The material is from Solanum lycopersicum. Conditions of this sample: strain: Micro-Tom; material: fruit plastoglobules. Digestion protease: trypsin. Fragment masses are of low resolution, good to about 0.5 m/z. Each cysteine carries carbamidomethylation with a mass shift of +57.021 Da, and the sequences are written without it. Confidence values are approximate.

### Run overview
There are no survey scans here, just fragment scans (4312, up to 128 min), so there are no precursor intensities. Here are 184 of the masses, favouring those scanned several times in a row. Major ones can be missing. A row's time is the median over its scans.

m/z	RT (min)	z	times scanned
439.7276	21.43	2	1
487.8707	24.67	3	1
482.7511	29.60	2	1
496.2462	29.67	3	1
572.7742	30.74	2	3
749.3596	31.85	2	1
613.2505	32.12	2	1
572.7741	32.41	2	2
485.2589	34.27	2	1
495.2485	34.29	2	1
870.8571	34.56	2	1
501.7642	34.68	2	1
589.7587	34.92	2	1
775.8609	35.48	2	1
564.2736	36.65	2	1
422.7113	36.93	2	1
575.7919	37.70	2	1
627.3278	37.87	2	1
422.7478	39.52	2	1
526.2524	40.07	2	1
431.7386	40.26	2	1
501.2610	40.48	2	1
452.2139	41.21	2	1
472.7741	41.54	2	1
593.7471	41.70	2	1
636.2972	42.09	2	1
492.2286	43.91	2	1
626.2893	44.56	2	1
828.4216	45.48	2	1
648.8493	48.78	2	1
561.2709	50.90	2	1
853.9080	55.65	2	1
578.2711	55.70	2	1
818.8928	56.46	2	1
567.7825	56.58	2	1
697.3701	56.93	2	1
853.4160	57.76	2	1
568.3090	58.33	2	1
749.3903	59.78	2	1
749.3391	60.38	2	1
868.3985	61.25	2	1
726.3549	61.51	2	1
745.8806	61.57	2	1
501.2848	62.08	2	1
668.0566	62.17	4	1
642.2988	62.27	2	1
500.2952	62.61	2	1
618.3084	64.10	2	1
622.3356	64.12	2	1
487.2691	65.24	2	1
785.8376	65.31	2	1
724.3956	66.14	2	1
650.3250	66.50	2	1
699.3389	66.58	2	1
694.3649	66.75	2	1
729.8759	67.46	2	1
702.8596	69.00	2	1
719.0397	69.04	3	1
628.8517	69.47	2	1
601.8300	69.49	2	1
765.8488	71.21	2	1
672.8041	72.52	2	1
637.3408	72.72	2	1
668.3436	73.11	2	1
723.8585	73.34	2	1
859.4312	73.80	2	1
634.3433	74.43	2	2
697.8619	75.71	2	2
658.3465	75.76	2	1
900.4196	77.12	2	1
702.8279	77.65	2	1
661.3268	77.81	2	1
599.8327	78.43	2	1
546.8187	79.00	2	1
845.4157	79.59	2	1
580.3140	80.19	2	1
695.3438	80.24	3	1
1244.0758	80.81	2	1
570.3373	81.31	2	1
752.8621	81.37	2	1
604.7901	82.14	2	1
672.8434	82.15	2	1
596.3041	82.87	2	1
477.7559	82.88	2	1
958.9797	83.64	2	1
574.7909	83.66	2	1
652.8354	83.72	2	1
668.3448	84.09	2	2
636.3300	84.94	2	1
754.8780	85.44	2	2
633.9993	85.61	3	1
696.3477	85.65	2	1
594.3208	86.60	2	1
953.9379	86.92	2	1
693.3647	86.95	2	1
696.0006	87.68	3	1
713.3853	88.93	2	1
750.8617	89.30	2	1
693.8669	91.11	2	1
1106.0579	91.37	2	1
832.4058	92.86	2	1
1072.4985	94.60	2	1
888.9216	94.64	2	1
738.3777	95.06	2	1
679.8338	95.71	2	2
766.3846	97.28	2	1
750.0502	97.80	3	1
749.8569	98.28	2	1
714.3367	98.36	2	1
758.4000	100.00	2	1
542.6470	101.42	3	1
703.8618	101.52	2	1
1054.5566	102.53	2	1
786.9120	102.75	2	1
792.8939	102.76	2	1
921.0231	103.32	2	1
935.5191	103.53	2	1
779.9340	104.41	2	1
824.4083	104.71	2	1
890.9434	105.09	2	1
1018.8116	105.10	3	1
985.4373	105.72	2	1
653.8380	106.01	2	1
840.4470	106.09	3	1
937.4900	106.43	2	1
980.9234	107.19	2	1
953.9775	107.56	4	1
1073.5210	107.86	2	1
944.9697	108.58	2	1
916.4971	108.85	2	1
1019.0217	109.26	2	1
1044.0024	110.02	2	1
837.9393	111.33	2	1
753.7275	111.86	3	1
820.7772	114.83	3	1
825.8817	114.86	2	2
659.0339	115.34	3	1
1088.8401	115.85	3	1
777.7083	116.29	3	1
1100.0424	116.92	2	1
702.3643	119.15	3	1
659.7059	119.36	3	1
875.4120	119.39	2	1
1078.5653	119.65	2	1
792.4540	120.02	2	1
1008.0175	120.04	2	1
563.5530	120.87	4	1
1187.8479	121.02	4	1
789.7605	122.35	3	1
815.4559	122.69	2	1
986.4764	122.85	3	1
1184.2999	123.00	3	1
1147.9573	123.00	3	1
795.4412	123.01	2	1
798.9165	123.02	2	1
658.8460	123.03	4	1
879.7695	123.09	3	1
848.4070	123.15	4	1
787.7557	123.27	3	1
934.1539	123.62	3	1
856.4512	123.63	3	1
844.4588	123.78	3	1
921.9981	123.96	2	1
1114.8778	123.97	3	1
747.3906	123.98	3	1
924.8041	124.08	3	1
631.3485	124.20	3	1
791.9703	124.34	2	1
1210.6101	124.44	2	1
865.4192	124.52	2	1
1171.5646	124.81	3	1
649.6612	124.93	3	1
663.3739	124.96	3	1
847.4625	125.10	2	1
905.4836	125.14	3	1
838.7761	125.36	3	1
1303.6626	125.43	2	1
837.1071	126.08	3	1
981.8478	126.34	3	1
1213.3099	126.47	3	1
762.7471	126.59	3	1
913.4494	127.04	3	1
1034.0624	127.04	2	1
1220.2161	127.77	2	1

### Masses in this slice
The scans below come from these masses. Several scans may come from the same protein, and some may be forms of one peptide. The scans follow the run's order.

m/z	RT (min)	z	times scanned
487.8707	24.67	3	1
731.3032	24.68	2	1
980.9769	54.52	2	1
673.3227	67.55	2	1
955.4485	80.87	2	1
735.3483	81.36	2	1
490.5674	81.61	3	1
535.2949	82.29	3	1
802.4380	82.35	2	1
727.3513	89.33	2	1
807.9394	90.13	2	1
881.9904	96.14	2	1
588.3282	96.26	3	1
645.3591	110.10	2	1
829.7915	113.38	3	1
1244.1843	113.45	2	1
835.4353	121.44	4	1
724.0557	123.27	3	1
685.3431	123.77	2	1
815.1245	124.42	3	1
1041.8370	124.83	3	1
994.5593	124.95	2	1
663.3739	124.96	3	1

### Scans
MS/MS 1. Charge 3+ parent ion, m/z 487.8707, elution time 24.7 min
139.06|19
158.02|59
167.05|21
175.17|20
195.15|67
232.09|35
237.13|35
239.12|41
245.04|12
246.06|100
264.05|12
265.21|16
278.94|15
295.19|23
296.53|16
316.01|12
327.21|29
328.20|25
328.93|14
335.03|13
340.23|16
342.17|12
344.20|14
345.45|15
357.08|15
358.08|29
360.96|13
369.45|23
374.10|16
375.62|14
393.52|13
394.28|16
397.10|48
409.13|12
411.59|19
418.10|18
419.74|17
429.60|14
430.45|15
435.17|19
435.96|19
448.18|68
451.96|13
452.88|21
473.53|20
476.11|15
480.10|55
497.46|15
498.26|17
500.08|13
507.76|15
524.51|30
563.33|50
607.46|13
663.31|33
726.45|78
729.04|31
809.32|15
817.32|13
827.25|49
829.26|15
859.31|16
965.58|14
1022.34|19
Marked peaks: 175.17 -> y1, 232.09 -> y2, 448.18 -> y4, 563.33 -> y5, 726.45 -> y6, 827.25 -> y7, 195.15 -> b2, 397.10 -> b4, 498.26 -> b5, 507.76 -> b9++, 344.20 -> y3-NH3, 264.05 -> b3-H2O, 480.10 -> b5-H2O, 167.05 -> a2
Best candidate: HGSDTHTYDSEGR (very high)
From: Caleosin (LOC101244941, A0A3Q7JD10)

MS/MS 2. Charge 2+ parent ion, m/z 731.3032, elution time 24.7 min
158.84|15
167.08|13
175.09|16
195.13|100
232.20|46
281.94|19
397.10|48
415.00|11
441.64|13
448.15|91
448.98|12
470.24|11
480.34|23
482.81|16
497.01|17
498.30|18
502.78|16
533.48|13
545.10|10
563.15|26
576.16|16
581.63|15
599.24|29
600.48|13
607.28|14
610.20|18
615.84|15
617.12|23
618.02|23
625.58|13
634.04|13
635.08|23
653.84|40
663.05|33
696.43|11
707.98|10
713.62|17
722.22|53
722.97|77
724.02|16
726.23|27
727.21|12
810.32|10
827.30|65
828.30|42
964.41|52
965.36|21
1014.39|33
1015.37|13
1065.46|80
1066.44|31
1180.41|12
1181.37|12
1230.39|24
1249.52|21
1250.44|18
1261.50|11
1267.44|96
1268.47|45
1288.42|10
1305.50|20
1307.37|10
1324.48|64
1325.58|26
The same neutral mass as scan 1, at another charge and at about the same time. The peaks in common include scan 1's b2, b4, y1, y2, y4, y5, y6 and y7.
Marked peaks: 175.09 -> y1, 232.20 -> y2, 448.15 -> y4, 563.15 -> y5, 726.23 -> y6, 827.30 -> y7, 964.41 -> y8, 482.81 -> y8++, 1065.46 -> y9, 533.48 -> y9++, 1180.41 -> y10, 1267.44 -> y11, 1324.48 -> y12, 663.05 -> y12++, 195.13 -> b2, 281.94 -> b3, 397.10 -> b4, 1014.39 -> b9, 1230.39 -> b11, 615.84 -> b11++, 810.32 -> y7-NH3, 617.12 -> b6-H2O, 167.08 -> a2, 470.24 -> a5, 722.22 -> precursor-H2O++, 448.98 -> y4 isotope, 727.21 -> y6 isotope, 828.30 -> y7 isotope, 965.36 -> y8 isotope, 1015.37 -> b9 isotope, 1066.44 -> y9 isotope, 1268.47 -> y11 isotope, 1325.58 -> y12 isotope
Best candidate: HGSDTHTYDSEGR (very high)
From: Caleosin (LOC101244941, A0A3Q7JD10)

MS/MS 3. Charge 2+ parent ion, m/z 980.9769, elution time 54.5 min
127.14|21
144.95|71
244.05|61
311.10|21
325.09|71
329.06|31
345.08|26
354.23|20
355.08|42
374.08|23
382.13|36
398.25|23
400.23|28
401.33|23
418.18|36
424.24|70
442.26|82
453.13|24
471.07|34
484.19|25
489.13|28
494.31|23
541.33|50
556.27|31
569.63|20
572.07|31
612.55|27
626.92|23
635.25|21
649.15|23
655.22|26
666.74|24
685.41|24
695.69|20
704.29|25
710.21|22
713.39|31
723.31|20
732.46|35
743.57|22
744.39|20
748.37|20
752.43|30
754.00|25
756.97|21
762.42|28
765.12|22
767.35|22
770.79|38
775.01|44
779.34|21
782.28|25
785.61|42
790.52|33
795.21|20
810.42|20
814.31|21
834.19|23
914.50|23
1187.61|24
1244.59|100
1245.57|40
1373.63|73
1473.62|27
Marked peaks: 244.05 -> y2, 345.08 -> y3, 442.26 -> y4, 541.33 -> y5, 612.55 -> y6, 713.39 -> y7, 1187.61 -> y12, 1244.59 -> y13, 1373.63 -> y14, 418.18 -> b5, 489.13 -> b6, 424.24 -> y4-H2O, 810.42 -> y8-H2O, 329.06 -> b4-H2O, 400.23 -> b5-H2O, 1245.57 -> y13 isotope
Best candidate: ASSTAAVEGGSSQDTAVPTPK (very high)
From: ACT domain-containing protein ACR (LOC101249904, A0A3Q7FS41)

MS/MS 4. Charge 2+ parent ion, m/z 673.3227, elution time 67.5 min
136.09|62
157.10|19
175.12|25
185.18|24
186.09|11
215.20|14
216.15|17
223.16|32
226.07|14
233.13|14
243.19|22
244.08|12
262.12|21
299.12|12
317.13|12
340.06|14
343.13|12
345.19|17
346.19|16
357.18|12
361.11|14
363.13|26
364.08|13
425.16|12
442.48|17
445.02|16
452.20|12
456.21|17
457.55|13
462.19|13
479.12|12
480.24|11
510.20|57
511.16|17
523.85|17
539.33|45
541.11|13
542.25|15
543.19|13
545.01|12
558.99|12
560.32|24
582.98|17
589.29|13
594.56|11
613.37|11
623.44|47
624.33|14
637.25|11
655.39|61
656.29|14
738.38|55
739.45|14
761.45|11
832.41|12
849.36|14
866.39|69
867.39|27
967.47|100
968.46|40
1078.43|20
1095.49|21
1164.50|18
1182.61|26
Marked peaks: 175.12 -> y1, 262.12 -> y2, 363.13 -> y3, 510.20 -> y4, 623.44 -> y5, 738.38 -> y6, 866.39 -> y7, 967.47 -> y8, 1095.49 -> y9, 1182.61 -> y10, 480.24 -> b4, 157.10 -> y1-H2O, 345.19 -> y3-H2O, 849.36 -> y7-NH3, 539.33 -> y9-H2O++, 1164.50 -> y10-H2O, 233.13 -> b2-H2O, 361.11 -> b3-H2O, 462.19 -> b4-H2O, 223.16 -> a2, 452.20 -> a4, 511.16 -> y4 isotope, 624.33 -> y5 isotope, 739.45 -> y6 isotope, 867.39 -> y7 isotope, 968.46 -> y8 isotope
Best candidate: YSQTQDLFTSR (very high)
From: ABC1 atypical kinase-like domain-containing protein (LOC101253462, A0A3Q7FLU7)

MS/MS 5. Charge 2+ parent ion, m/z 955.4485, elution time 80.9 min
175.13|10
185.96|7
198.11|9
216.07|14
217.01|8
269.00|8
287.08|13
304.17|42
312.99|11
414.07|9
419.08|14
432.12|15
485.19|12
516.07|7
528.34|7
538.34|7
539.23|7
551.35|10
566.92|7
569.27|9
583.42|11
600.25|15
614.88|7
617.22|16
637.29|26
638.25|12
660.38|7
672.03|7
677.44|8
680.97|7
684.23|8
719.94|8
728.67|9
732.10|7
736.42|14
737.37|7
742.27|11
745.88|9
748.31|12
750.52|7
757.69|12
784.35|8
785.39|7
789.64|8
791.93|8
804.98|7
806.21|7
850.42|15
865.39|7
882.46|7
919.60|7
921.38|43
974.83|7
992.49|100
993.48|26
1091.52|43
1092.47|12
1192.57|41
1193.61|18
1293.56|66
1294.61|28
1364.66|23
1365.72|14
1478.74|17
Marked peaks: 175.13 -> y1, 304.17 -> y2, 419.08 -> y3, 637.29 -> y5, 736.42 -> y6, 850.42 -> y7, 921.38 -> y8, 992.49 -> y9, 1091.52 -> y10, 1192.57 -> y11, 1293.56 -> y12, 1364.66 -> y13, 1478.74 -> y14, 217.01 -> b2, 432.12 -> b4, 617.22 -> b6, 287.08 -> y2-NH3, 312.99 -> b3-H2O, 414.07 -> b4-H2O, 600.25 -> b6-NH3, 638.25 -> y5 isotope, 737.37 -> y6 isotope, 993.48 -> y9 isotope, 1092.47 -> y10 isotope, 1193.61 -> y11 isotope, 1294.61 -> y12 isotope, 1365.72 -> y13 isotope
Best candidate: DTNTNATTVAANVAFDER (very high)
From: ABC1 atypical kinase-like domain-containing protein (LOC101253462, A0A3Q7FLU7)

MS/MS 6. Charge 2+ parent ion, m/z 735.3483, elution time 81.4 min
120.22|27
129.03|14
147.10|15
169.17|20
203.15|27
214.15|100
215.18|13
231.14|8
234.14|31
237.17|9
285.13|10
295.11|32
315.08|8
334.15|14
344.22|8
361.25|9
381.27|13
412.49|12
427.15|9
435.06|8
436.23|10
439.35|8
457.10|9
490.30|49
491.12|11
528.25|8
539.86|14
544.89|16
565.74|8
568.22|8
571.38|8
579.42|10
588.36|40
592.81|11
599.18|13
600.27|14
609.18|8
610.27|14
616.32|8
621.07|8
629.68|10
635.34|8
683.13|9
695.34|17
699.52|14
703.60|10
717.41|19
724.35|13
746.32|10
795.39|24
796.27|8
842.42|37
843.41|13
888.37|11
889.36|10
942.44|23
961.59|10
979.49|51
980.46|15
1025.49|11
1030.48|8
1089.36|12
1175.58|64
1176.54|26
Marked peaks: 147.10 -> y1, 234.14 -> y2, 381.27 -> y3, 695.34 -> y6, 842.42 -> y7, 979.49 -> y8, 490.30 -> y8++, 539.86 -> y9++, 1175.58 -> y10, 588.36 -> y10++, 295.11 -> b2, 1089.36 -> b9, 129.03 -> y1-H2O, 610.27 -> b5-H2O, 600.27 -> a5, 843.41 -> y7 isotope, 980.46 -> y8 isotope, 1176.54 -> y10 isotope
Best candidate: FM[Oxidation]PVHFENAFSK (very high)
From: Caleosin (LOC101244941, A0A3Q7JD10)

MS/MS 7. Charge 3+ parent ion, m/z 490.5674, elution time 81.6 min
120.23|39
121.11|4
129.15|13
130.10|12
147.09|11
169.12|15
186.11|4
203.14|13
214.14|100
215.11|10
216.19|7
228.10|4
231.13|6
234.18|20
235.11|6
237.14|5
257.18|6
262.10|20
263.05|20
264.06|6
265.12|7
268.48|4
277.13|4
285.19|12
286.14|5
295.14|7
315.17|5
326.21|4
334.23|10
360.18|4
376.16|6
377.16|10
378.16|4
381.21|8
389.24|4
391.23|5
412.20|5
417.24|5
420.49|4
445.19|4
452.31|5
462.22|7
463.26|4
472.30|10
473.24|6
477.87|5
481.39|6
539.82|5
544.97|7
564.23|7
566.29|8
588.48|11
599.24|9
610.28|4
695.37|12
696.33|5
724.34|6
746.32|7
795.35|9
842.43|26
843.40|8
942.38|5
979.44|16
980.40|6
The same neutral mass as scan 6, in a different charge state and at about the same time. Recurring here: that scan's y1, y2, y3, y6, y7, y8, y9++ and y10++.
Marked peaks: 147.09 -> y1, 234.18 -> y2, 381.21 -> y3, 452.31 -> y4, 566.29 -> y5, 695.37 -> y6, 842.43 -> y7, 979.44 -> y8, 539.82 -> y9++, 588.48 -> y10++, 295.14 -> b2, 129.15 -> y1-H2O, 277.13 -> b2-H2O, 120.23 -> Imm-F, 696.33 -> y6 isotope, 843.40 -> y7 isotope, 980.40 -> y8 isotope
Best candidate: FM[Oxidation]PVHFENAFSK (very high)
From: Caleosin (LOC101244941, A0A3Q7JD10)

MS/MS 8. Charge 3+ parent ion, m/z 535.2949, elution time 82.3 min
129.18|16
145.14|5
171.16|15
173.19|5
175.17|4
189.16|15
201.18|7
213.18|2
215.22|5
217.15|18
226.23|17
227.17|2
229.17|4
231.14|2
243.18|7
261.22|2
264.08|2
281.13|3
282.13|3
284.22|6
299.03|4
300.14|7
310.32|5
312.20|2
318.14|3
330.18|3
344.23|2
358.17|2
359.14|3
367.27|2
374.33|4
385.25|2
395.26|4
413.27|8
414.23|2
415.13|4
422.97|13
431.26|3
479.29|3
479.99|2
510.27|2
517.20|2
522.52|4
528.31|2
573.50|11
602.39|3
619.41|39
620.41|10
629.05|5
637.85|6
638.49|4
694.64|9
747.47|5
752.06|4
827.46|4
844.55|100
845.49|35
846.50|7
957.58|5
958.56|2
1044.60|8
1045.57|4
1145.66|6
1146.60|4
Marked peaks: 175.17 -> y1, 619.41 -> y5, 310.32 -> y5++, 747.47 -> y6, 374.33 -> y6++, 844.55 -> y7, 422.97 -> y7++, 957.58 -> y8, 479.29 -> y8++, 1044.60 -> y9, 1145.66 -> y10, 573.50 -> y10++, 637.85 -> y11++, 694.64 -> y12++, 752.06 -> y13++, 217.15 -> b2, 330.18 -> b3, 229.17 -> y2-NH3, 171.16 -> y3-H2O++, 602.39 -> y5-NH3, 827.46 -> y7-NH3, 312.20 -> b3-H2O, 189.16 -> a2, 431.26 -> a4, 620.41 -> y5 isotope, 845.49 -> y7 isotope, 958.56 -> y8 isotope, 1045.57 -> y9 isotope, 1146.60 -> y10 isotope
Best candidate: TDLETSIPKPYLAR (very high)
From: Caleosin (LOC101244941, A0A3Q7JD10)

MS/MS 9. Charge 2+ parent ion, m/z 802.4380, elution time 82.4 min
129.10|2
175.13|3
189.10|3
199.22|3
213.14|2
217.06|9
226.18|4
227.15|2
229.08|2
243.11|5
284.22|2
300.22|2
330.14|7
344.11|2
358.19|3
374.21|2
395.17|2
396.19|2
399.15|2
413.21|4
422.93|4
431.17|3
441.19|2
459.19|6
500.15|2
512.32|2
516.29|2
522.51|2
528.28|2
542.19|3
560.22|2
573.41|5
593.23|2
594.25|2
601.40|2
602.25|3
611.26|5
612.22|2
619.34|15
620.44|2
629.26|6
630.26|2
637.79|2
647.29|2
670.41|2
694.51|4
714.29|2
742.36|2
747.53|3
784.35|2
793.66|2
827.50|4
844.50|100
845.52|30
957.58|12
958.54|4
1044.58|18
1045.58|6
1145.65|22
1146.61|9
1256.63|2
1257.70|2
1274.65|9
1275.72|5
Same neutral mass as scan 8, at another charge and at about the same time. The peaks in common include that scan's y6, y7, y7++, y8, y9, y10, y10++ and y12++.
Marked peaks: 175.13 -> y1, 619.34 -> y5, 747.53 -> y6, 844.50 -> y7, 422.93 -> y7++, 957.58 -> y8, 1044.58 -> y9, 1145.65 -> y10, 573.41 -> y10++, 1274.65 -> y11, 694.51 -> y12++, 217.06 -> b2, 330.14 -> b3, 459.19 -> b4, 560.22 -> b5, 647.29 -> b6, 229.08 -> y2-NH3, 601.40 -> y5-H2O, 602.25 -> y5-NH3, 827.50 -> y7-NH3, 1257.70 -> y11-NH3, 441.19 -> b4-H2O, 542.19 -> b5-H2O, 629.26 -> b6-H2O, 742.36 -> b7-H2O, 189.10 -> a2, 431.17 -> a4, 620.44 -> y5 isotope, 845.52 -> y7 isotope, 958.54 -> y8 isotope, 1045.58 -> y9 isotope, 1146.61 -> y10 isotope, 1275.72 -> y11 isotope
Best candidate: TDLETSIPKPYLAR (very high)
From: Caleosin (LOC101244941, A0A3Q7JD10)

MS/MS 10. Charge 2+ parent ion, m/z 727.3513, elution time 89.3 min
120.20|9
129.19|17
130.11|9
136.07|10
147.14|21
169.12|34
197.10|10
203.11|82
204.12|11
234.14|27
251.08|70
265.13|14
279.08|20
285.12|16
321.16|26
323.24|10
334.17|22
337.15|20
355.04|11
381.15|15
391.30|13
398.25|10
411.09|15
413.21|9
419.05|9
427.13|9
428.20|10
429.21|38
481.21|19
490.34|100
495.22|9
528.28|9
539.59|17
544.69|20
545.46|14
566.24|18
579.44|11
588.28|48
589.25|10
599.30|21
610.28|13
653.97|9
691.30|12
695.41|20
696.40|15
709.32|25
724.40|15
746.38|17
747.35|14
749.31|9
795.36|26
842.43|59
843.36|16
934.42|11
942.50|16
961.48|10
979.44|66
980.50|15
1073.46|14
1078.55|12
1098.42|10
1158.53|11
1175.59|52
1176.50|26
Relative to scan 7, the neutral mass is about 15.99 Da lighter. Shared peaks include that scan's y1, y2, y3, y5, y6, y7, y8 and y10++. Moved by the same mass: that scan's b2 to 279.08.
Marked peaks: 147.14 -> y1, 234.14 -> y2, 381.15 -> y3, 566.24 -> y5, 695.41 -> y6, 842.43 -> y7, 979.44 -> y8, 490.34 -> y8++, 1078.55 -> y9, 1175.59 -> y10, 588.28 -> y10++, 653.97 -> y11++, 279.08 -> b2, 1073.46 -> b9, 129.19 -> y1-H2O, 961.48 -> y8-H2O, 1158.53 -> y10-NH3, 251.08 -> a2, 843.36 -> y7 isotope, 980.50 -> y8 isotope, 1176.50 -> y10 isotope
Best candidate: FMPVHFENAFSK (very high)
From: Caleosin (LOC101244941, A0A3Q7JD10)

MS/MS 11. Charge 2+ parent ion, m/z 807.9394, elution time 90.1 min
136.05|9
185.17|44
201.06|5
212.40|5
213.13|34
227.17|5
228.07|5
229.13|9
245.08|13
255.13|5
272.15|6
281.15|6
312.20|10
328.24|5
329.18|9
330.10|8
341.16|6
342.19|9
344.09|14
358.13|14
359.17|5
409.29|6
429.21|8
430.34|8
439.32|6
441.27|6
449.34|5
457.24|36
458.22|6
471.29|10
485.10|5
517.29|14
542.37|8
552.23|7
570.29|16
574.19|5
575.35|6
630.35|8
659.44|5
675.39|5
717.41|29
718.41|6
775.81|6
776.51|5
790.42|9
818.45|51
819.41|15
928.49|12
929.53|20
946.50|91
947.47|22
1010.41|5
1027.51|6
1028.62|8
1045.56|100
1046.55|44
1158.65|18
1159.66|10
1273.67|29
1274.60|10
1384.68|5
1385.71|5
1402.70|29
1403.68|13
Marked peaks: 272.15 -> y2, 329.18 -> y3, 430.34 -> y4, 517.29 -> y5, 630.35 -> y6, 717.41 -> y7, 818.45 -> y8, 946.50 -> y9, 1045.56 -> y10, 1158.65 -> y11, 1273.67 -> y12, 1402.70 -> y13, 213.13 -> b2, 342.19 -> b3, 457.24 -> b4, 570.29 -> b5, 255.13 -> y2-NH3, 312.20 -> y3-NH3, 928.49 -> y9-H2O, 929.53 -> y9-NH3, 1027.51 -> y10-H2O, 1028.62 -> y10-NH3, 1384.68 -> y13-H2O, 1385.71 -> y13-NH3, 439.32 -> b4-H2O, 552.23 -> b5-H2O, 185.17 -> a2, 429.21 -> a4, 542.37 -> a5, 458.22 -> b4 isotope, 718.41 -> y7 isotope, 819.41 -> y8 isotope, 947.47 -> y9 isotope, 1046.55 -> y10 isotope, 1159.66 -> y11 isotope, 1274.60 -> y12 isotope, 1403.68 -> y13 isotope
Best candidate: LVEDIVQTSLSTGPR (very high)
From: ABC1 atypical kinase-like domain-containing protein (LOC101253462, A0A3Q7FLU7)

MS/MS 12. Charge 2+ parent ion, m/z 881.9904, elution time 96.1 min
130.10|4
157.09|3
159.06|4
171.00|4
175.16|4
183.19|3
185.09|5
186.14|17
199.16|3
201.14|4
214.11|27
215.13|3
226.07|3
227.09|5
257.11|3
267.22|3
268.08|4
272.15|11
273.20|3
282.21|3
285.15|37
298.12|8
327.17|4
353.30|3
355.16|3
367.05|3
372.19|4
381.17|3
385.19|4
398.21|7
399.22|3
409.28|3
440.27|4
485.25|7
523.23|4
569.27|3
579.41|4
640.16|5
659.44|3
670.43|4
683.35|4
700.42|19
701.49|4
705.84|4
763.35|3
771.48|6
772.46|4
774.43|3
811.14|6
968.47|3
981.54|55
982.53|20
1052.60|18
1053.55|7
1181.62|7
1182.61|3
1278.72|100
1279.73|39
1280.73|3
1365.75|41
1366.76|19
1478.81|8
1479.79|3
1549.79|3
Marked peaks: 175.16 -> y1, 700.42 -> y6, 771.48 -> y7, 981.54 -> y9, 1052.60 -> y10, 1181.62 -> y11, 1278.72 -> y12, 1365.75 -> y13, 1478.81 -> y14, 1549.79 -> y15, 214.11 -> b2, 285.15 -> b3, 398.21 -> b4, 485.25 -> b5, 157.09 -> y1-H2O, 385.19 -> y3-H2O, 267.22 -> b3-H2O, 268.08 -> b3-NH3, 381.17 -> b4-NH3, 186.14 -> a2, 257.11 -> a3, 399.22 -> b4 isotope, 701.49 -> y6 isotope, 982.53 -> y9 isotope, 1053.55 -> y10 isotope, 1182.61 -> y11 isotope, 1279.73 -> y12 isotope, 1366.76 -> y13 isotope, 1479.79 -> y14 isotope
Best candidate: NVALSPEAPLAPVTVER (very high)
From: Caleosin (LOC101244941, A0A3Q7JD10)

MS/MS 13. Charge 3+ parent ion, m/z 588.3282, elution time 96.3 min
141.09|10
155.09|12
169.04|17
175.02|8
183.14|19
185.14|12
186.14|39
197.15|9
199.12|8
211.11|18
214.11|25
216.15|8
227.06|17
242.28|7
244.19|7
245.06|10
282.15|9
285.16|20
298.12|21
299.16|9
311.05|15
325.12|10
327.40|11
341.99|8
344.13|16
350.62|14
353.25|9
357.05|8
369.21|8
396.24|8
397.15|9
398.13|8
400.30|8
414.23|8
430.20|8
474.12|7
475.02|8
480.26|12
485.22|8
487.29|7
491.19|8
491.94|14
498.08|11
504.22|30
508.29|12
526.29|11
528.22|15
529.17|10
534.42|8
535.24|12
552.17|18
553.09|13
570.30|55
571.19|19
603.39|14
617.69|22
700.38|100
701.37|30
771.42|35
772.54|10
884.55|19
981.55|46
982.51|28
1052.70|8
Same neutral mass as scan 12, in a different charge state and at about the same time. The peaks in common include scan 12's b2, b3, b5, y1, y6, y7, y9 and y10.
Marked peaks: 175.02 -> y1, 504.22 -> y4, 603.39 -> y5, 700.38 -> y6, 771.42 -> y7, 884.55 -> y8, 981.55 -> y9, 491.19 -> y9++, 1052.70 -> y10, 214.11 -> b2, 285.16 -> b3, 485.22 -> b5, 487.29 -> y4-NH3, 186.14 -> a2, 701.37 -> y6 isotope, 772.54 -> y7 isotope, 982.51 -> y9 isotope
Best candidate: NVALSPEAPLAPVTVER (very high)
From: Caleosin (LOC101244941, A0A3Q7JD10)

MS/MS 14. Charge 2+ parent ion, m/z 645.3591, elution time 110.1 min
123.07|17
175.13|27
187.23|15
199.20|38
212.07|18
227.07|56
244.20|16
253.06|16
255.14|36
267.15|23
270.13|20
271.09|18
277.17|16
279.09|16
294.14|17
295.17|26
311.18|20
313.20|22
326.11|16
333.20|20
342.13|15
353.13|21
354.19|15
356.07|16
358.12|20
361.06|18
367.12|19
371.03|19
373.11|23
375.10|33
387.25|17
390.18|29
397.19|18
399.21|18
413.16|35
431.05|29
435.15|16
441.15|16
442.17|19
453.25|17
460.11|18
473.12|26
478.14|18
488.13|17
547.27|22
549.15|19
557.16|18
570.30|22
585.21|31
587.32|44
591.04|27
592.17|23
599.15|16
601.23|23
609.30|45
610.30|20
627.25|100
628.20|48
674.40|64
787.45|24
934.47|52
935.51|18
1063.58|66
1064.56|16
Marked peaks: 175.13 -> y1, 375.10 -> y3, 587.32 -> y5, 294.14 -> y5++, 674.40 -> y6, 787.45 -> y7, 934.47 -> y8, 1063.58 -> y9, 227.07 -> b2, 570.30 -> y5-NH3, 199.20 -> a2, 935.51 -> y8 isotope, 1064.56 -> y9 isotope
Best candidate: ILEFLSPDLSR (very high)
From: ABC1 atypical kinase-like domain-containing protein (LOC101253462, A0A3Q7FLU7)

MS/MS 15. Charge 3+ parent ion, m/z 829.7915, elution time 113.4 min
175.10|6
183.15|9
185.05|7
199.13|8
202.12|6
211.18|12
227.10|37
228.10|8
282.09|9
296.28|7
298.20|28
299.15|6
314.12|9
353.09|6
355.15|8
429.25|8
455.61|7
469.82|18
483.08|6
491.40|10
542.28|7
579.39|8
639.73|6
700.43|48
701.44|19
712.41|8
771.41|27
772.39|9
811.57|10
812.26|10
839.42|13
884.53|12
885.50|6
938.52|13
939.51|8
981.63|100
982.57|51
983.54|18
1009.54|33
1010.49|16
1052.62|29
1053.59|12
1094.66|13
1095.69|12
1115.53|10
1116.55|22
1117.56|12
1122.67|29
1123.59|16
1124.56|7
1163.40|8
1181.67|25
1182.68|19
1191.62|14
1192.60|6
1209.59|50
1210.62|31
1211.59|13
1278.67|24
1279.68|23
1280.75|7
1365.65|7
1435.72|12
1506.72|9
Relative to scan 12, this peptide measures about 724.39 Da heavier. Recurring here: scan 12's y1, y6, y7, y9, y10, y11, y12 and y13. Moved by the same mass: that scan's b2 to 938.52 (b9 here), b3 to 1009.54 (b10 here), b4 to 1122.67 (b11 here), b5 to 1209.59 (b12 here).
Marked peaks: 175.10 -> y1, 202.12 -> y3++, 700.43 -> y6, 771.41 -> y7, 884.53 -> y8, 981.63 -> y9, 491.40 -> y9++, 1052.62 -> y10, 1181.67 -> y11, 1278.67 -> y12, 1365.65 -> y13, 227.10 -> b2, 298.20 -> b3, 355.15 -> b4, 839.42 -> b8, 938.52 -> b9, 469.82 -> b9++, 1009.54 -> b10, 1122.67 -> b11, 1209.59 -> b12, 1435.72 -> b14, 1506.72 -> b15, 1191.62 -> b12-H2O, 199.13 -> a2, 1094.66 -> a11, 701.44 -> y6 isotope, 772.39 -> y7 isotope, 939.51 -> b9 isotope, 982.57 -> y9 isotope, 1010.49 -> b10 isotope, 1053.59 -> y10 isotope, 1123.59 -> b11 isotope, 1182.68 -> y11 isotope, 1210.62 -> b12 isotope, 1279.68 -> y12 isotope
Best candidate: [Acetyl]-AIAGVDRNVALSPEAPLAPVTVER (very high)
From: Caleosin (LOC101244941, A0A3Q7JD10)

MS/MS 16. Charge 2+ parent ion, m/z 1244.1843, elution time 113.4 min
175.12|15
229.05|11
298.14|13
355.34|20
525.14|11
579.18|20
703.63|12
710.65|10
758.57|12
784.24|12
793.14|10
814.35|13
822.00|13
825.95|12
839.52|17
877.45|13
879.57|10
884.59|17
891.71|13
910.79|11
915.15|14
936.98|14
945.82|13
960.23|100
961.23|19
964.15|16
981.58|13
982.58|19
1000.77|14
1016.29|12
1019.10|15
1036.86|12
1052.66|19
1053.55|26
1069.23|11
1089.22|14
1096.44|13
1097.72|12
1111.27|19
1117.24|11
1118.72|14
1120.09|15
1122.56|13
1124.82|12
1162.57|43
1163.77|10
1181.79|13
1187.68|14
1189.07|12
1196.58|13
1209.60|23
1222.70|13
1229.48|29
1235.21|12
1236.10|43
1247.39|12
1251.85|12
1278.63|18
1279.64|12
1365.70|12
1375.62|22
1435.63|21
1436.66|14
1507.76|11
The same neutral mass as scan 15, in a different charge state and at about the same time. Shared peaks include scan 15's b14, y1, y8, y9, y10, y11, y12 and y13.
Marked peaks: 175.12 -> y1, 884.59 -> y8, 981.58 -> y9, 1052.66 -> y10, 1181.79 -> y11, 1278.63 -> y12, 1365.70 -> y13, 960.23 -> y18++, 1187.68 -> y23++, 298.14 -> b3, 355.34 -> b4, 839.52 -> b8, 1122.56 -> b11, 1209.60 -> b12, 1435.63 -> b14, 1235.21 -> precursor-H2O++, 1236.10 -> precursor-NH3++, 1279.64 -> y12 isotope, 1436.66 -> b14 isotope
Best candidate: [Acetyl]-AIAGVDRNVALSPEAPLAPVTVER (very high)
From: Caleosin (LOC101244941, A0A3Q7JD10)

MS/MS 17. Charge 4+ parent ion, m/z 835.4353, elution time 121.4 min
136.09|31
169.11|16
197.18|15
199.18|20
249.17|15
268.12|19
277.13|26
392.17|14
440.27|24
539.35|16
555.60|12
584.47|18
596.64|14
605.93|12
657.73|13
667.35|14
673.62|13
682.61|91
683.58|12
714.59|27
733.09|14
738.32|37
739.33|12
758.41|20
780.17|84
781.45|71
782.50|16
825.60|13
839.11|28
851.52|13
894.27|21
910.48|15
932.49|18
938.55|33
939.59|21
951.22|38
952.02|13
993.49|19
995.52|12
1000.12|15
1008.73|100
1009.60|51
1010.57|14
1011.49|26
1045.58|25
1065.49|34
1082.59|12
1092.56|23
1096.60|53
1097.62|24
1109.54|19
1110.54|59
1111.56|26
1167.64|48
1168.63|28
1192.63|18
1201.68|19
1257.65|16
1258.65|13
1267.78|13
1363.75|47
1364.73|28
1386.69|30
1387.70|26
Marked peaks: 440.27 -> y4, 539.35 -> y5, 667.35 -> y6, 738.32 -> y7, 851.52 -> y8, 938.55 -> y9, 1009.60 -> y10, 1096.60 -> y11, 1167.64 -> y12, 584.47 -> y12++, 1363.75 -> y14, 682.61 -> y14++, 733.09 -> y15++, 781.45 -> y16++, 839.11 -> y17++, 910.48 -> b8, 1011.49 -> b9, 1110.54 -> b10, 1257.65 -> b11, 1386.69 -> b12, 993.49 -> b9-H2O, 1092.56 -> b10-H2O, 1082.59 -> a10, 136.09 -> Imm-Y, 739.33 -> y7 isotope, 939.59 -> y9 isotope, 1010.57 -> y10 isotope, 1097.62 -> y11 isotope, 1111.56 -> b10 isotope, 1168.63 -> y12 isotope, 1258.65 -> b11 isotope, 1364.73 -> y14 isotope, 1387.70 -> b12 isotope
Best candidate: EELGRPIDTVFEYIDPTPVASASIAQVHGAR (very high)
From: ABC1 atypical kinase-like domain-containing protein (LOC101253462, A0A3Q7FLU7)

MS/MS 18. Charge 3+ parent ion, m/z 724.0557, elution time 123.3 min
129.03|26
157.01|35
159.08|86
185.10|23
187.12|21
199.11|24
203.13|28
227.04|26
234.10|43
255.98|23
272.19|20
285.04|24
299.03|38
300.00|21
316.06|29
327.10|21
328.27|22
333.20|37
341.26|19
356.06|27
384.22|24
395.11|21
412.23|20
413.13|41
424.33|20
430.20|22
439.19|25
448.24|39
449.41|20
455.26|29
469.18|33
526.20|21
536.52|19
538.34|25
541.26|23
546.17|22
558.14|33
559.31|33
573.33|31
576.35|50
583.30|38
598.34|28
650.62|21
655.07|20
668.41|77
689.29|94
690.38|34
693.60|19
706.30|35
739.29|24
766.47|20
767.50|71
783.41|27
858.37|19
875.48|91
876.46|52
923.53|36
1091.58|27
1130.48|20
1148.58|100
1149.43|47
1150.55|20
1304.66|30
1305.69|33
Marked peaks: 234.10 -> y2, 333.20 -> y3, 448.24 -> y4, 576.35 -> y5, 689.29 -> y6, 875.48 -> y7, 1091.58 -> y9, 1148.58 -> y10, 1304.66 -> y12, 185.10 -> b2, 469.18 -> b5, 668.41 -> b7, 767.50 -> b8, 923.53 -> b10, 129.03 -> y1-H2O, 430.20 -> y4-H2O, 858.37 -> y7-NH3, 157.01 -> a2 or b3++, 159.08 -> Imm-W, 690.38 -> y6 isotope, 876.46 -> y7 isotope, 1149.43 -> y10 isotope
Best candidate: LAQGVQAVVGVGSEWLQDVSK (very high)
From: ABC1 atypical kinase-like domain-containing protein (LOC101253462, A0A3Q7FLU7)

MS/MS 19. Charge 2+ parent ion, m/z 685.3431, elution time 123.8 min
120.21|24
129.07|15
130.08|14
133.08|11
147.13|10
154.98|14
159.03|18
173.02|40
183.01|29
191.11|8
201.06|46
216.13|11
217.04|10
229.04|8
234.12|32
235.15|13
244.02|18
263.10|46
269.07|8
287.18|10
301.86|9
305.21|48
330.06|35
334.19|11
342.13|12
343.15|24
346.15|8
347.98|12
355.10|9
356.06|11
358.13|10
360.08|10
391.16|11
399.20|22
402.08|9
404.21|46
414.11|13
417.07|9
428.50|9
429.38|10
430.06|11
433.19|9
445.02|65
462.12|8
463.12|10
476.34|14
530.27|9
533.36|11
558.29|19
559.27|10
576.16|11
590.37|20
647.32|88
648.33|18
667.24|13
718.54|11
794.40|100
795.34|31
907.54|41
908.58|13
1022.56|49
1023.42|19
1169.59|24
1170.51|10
Marked peaks: 147.13 -> y1, 234.12 -> y2, 305.21 -> y3, 404.21 -> y4, 590.37 -> y5, 647.32 -> y6, 794.40 -> y7, 907.54 -> y8, 1022.56 -> y9, 1169.59 -> y10, 201.06 -> b2, 463.12 -> b4, 576.16 -> b5, 129.07 -> y1-H2O, 216.13 -> y2-H2O, 287.18 -> y3-H2O, 183.01 -> b2-H2O, 330.06 -> b3-H2O, 558.29 -> b5-H2O, 173.02 -> a2, 120.21 -> Imm-F, 159.03 -> Imm-W, 648.33 -> y6 isotope, 795.34 -> y7 isotope, 908.58 -> y8 isotope, 1023.42 -> y9 isotope, 1170.51 -> y10 isotope
Best candidate: EAFDLFGWVASK (very high)
From: Caleosin (LOC101244941, A0A3Q7JD10)

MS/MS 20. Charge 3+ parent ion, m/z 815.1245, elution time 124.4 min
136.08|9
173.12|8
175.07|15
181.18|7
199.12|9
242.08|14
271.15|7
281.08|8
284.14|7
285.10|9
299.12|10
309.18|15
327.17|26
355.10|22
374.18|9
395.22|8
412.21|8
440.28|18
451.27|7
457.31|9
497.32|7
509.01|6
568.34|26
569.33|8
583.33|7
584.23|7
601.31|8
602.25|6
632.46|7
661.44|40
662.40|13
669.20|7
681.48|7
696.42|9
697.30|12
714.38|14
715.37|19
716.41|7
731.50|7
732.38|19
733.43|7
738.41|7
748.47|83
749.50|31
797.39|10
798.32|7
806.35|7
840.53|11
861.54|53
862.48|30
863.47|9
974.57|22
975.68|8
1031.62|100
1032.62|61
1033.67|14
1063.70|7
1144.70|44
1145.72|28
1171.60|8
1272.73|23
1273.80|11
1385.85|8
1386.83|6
Marked peaks: 175.07 -> y1, 451.27 -> y3, 661.44 -> y5, 748.47 -> y6, 861.54 -> y7, 974.57 -> y8, 1031.62 -> y9, 1144.70 -> y10, 1272.73 -> y11, 1385.85 -> y12, 173.12 -> b2, 374.18 -> b4, 732.38 -> b8, 1171.60 -> b12, 271.15 -> y2-NH3, 731.50 -> y6-NH3, 601.31 -> b7-H2O, 714.38 -> b8-H2O, 715.37 -> b8-NH3, 136.08 -> Imm-Y, 662.40 -> y5 isotope, 716.41 -> b8-NH3 isotope, 733.43 -> b8 isotope, 749.50 -> y6 isotope, 862.48 -> y7 isotope, 975.68 -> y8 isotope, 1032.62 -> y9 isotope, 1145.72 -> y10 isotope, 1273.80 -> y11 isotope, 1386.83 -> y12 isotope
Best candidate: TANSSTGLPTQLQLGLLSPLYLR (very high)
From: ABC1 atypical kinase-like domain-containing protein (LOC101253462, A0A3Q7FLU7)

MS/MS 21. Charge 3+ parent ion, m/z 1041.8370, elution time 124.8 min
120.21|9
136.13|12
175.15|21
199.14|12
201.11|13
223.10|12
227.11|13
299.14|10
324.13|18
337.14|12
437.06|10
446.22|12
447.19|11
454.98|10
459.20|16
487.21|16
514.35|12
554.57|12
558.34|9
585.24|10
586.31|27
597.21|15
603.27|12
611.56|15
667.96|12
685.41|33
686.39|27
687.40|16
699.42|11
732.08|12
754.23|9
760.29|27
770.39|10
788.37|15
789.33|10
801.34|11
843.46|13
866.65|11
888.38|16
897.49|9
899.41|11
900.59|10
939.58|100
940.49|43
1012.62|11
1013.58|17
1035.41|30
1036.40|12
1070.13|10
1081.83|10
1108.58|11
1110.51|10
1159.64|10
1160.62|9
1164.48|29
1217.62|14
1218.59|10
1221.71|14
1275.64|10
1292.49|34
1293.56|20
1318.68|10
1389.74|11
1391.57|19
Marked peaks: 175.15 -> y1, 437.06 -> y3, 597.21 -> y4, 760.29 -> y5, 888.38 -> y6, 1035.41 -> y7, 1164.48 -> y8, 1292.49 -> y9, 1391.57 -> y10, 939.58 -> y14++, 299.14 -> b3, 446.22 -> b4, 788.37 -> b8, 1159.64 -> y18-H2O++, 699.42 -> b7-H2O, 770.39 -> b8-H2O, 136.13 -> Imm-Y, 789.33 -> b8 isotope, 1036.40 -> y7 isotope, 1293.56 -> y9 isotope
Best candidate: LGQFIASAPTLFPPEYVQEFQYCFDR (very high)
From: ABC1 atypical kinase-like domain-containing protein (LOC101253462, A0A3Q7FLU7)

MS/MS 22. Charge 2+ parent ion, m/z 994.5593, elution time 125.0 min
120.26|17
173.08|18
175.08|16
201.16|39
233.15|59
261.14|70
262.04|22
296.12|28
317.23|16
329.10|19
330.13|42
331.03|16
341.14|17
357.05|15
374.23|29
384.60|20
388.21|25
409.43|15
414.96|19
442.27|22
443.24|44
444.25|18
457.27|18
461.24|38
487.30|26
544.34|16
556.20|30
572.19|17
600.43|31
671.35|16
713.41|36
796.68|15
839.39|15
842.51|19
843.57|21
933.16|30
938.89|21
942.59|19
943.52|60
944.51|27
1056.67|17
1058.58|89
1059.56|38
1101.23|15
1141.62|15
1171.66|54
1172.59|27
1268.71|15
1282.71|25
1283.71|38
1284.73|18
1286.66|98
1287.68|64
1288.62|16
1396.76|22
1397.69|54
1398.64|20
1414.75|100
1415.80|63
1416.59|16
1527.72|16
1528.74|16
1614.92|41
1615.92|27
Marked peaks: 175.08 -> y1, 317.23 -> y3, 388.21 -> y4, 487.30 -> y5, 600.43 -> y6, 713.41 -> y7, 842.51 -> y8, 943.52 -> y9, 1058.58 -> y10, 1171.66 -> y11, 1286.66 -> y12, 1414.75 -> y13, 1527.72 -> y14, 1614.92 -> y15, 261.14 -> b2, 374.23 -> b3, 461.24 -> b4, 1268.71 -> y12-H2O, 1396.76 -> y13-H2O, 1397.69 -> y13-NH3, 443.24 -> b4-H2O, 233.15 -> a2, 444.25 -> b4-H2O isotope, 944.51 -> y9 isotope, 1059.56 -> y10 isotope, 1172.59 -> y11 isotope, 1287.68 -> y12 isotope, 1398.64 -> y13-NH3 isotope, 1415.80 -> y13 isotope, 1528.74 -> y14 isotope, 1615.92 -> y15 isotope
Best candidate: IFLSIQDLDTEIIVAAAR (very high)
From: ABC1 atypical kinase-like domain-containing protein (LOC101253462, A0A3Q7FLU7)

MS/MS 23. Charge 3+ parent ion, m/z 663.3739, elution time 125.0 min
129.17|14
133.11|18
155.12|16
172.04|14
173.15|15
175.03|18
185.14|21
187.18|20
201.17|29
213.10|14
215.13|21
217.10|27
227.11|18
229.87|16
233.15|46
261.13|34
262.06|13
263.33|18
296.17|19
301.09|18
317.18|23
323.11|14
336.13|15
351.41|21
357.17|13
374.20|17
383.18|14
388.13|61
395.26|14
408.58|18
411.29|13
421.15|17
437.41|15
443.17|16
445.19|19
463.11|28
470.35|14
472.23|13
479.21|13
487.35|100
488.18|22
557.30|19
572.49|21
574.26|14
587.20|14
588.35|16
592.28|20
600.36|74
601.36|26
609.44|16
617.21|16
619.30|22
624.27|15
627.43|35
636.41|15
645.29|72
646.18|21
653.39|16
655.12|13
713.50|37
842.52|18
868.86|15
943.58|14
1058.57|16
The same neutral mass as scan 22, at another charge and at about the same time. Shared peaks include scan 22's y3, y4, y5, y6, y7, y8, y9 and y10.
Marked peaks: 175.03 -> y1, 317.18 -> y3, 388.13 -> y4, 487.35 -> y5, 600.36 -> y6, 713.50 -> y7, 842.52 -> y8, 943.58 -> y9, 472.23 -> y9++, 1058.57 -> y10, 261.13 -> b2, 374.20 -> b3, 233.15 -> a2, 357.17 -> y7++ or b3-NH3, 574.26 -> b5 or b10++, 488.18 -> y5 isotope, 601.36 -> y6 isotope
Best candidate: IFLSIQDLDTEIIVAAAR (very high)
From: ABC1 atypical kinase-like domain-containing protein (LOC101253462, A0A3Q7FLU7)

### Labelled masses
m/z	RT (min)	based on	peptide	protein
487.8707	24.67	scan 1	HGSDTHTYDSEGR	Caleosin (A0A3Q7JD10)
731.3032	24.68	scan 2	HGSDTHTYDSEGR	Caleosin (A0A3Q7JD10)
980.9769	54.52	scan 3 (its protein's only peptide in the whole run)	ASSTAAVEGGSSQDTAVPTPK	ACT domain-containing protein ACR (A0A3Q7FS41) (rests on one peptide)
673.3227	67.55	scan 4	YSQTQDLFTSR	ABC1 atypical kinase-like domain-containing protein (A0A3Q7FLU7)
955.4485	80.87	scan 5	DTNTNATTVAANVAFDER	ABC1 atypical kinase-like domain-containing protein (A0A3Q7FLU7)
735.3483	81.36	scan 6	FM[Oxidation]PVHFENAFSK	Caleosin (A0A3Q7JD10)
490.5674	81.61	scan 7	FM[Oxidation]PVHFENAFSK	Caleosin (A0A3Q7JD10)
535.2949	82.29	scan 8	TDLETSIPKPYLAR	Caleosin (A0A3Q7JD10)
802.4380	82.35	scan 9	TDLETSIPKPYLAR	Caleosin (A0A3Q7JD10)
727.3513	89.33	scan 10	FMPVHFENAFSK	Caleosin (A0A3Q7JD10)
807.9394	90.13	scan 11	LVEDIVQTSLSTGPR	ABC1 atypical kinase-like domain-containing protein (A0A3Q7FLU7)
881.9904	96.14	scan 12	NVALSPEAPLAPVTVER	Caleosin (A0A3Q7JD10)
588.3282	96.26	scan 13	NVALSPEAPLAPVTVER	Caleosin (A0A3Q7JD10)
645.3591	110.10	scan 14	ILEFLSPDLSR	ABC1 atypical kinase-like domain-containing protein (A0A3Q7FLU7)
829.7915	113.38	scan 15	[Acetyl]-AIAGVDRNVALSPEAPLAPVTVER	Caleosin (A0A3Q7JD10)
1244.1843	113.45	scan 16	[Acetyl]-AIAGVDRNVALSPEAPLAPVTVER	Caleosin (A0A3Q7JD10)
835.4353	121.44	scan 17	EELGRPIDTVFEYIDPTPVASASIAQVHGAR	ABC1 atypical kinase-like domain-containing protein (A0A3Q7FLU7)
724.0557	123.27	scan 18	LAQGVQAVVGVGSEWLQDVSK	ABC1 atypical kinase-like domain-containing protein (A0A3Q7FLU7)
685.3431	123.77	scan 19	EAFDLFGWVASK	Caleosin (A0A3Q7JD10)
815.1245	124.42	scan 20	TANSSTGLPTQLQLGLLSPLYLR	ABC1 atypical kinase-like domain-containing protein (A0A3Q7FLU7)
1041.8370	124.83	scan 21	LGQFIASAPTLFPPEYVQEFQYCFDR	ABC1 atypical kinase-like domain-containing protein (A0A3Q7FLU7)
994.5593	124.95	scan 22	IFLSIQDLDTEIIVAAAR	ABC1 atypical kinase-like domain-containing protein (A0A3Q7FLU7)
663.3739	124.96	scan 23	IFLSIQDLDTEIIVAAAR	ABC1 atypical kinase-like domain-containing protein (A0A3Q7FLU7)

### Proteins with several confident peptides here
- Scans 1, 2, 6, 7, 8, 9, 10, 12, 13, 15, 16 and 19: 6 peptides of Caleosin (LOC101244941, A0A3Q7JD10). These scans cover residues 2-25, 29-42, 137-161 and 184-195 of its 245 residues.
- Scans 4, 5, 11, 14, 17, 18, 20, 21, 22 and 23: 9 peptides of ABC1 atypical kinase-like domain-containing protein (LOC101253462, A0A3Q7FLU7). These scans cover residues 46-56, 67-81, 86-129, 142-167, 182-212, 246-256 and 435-470 of its 537 residues.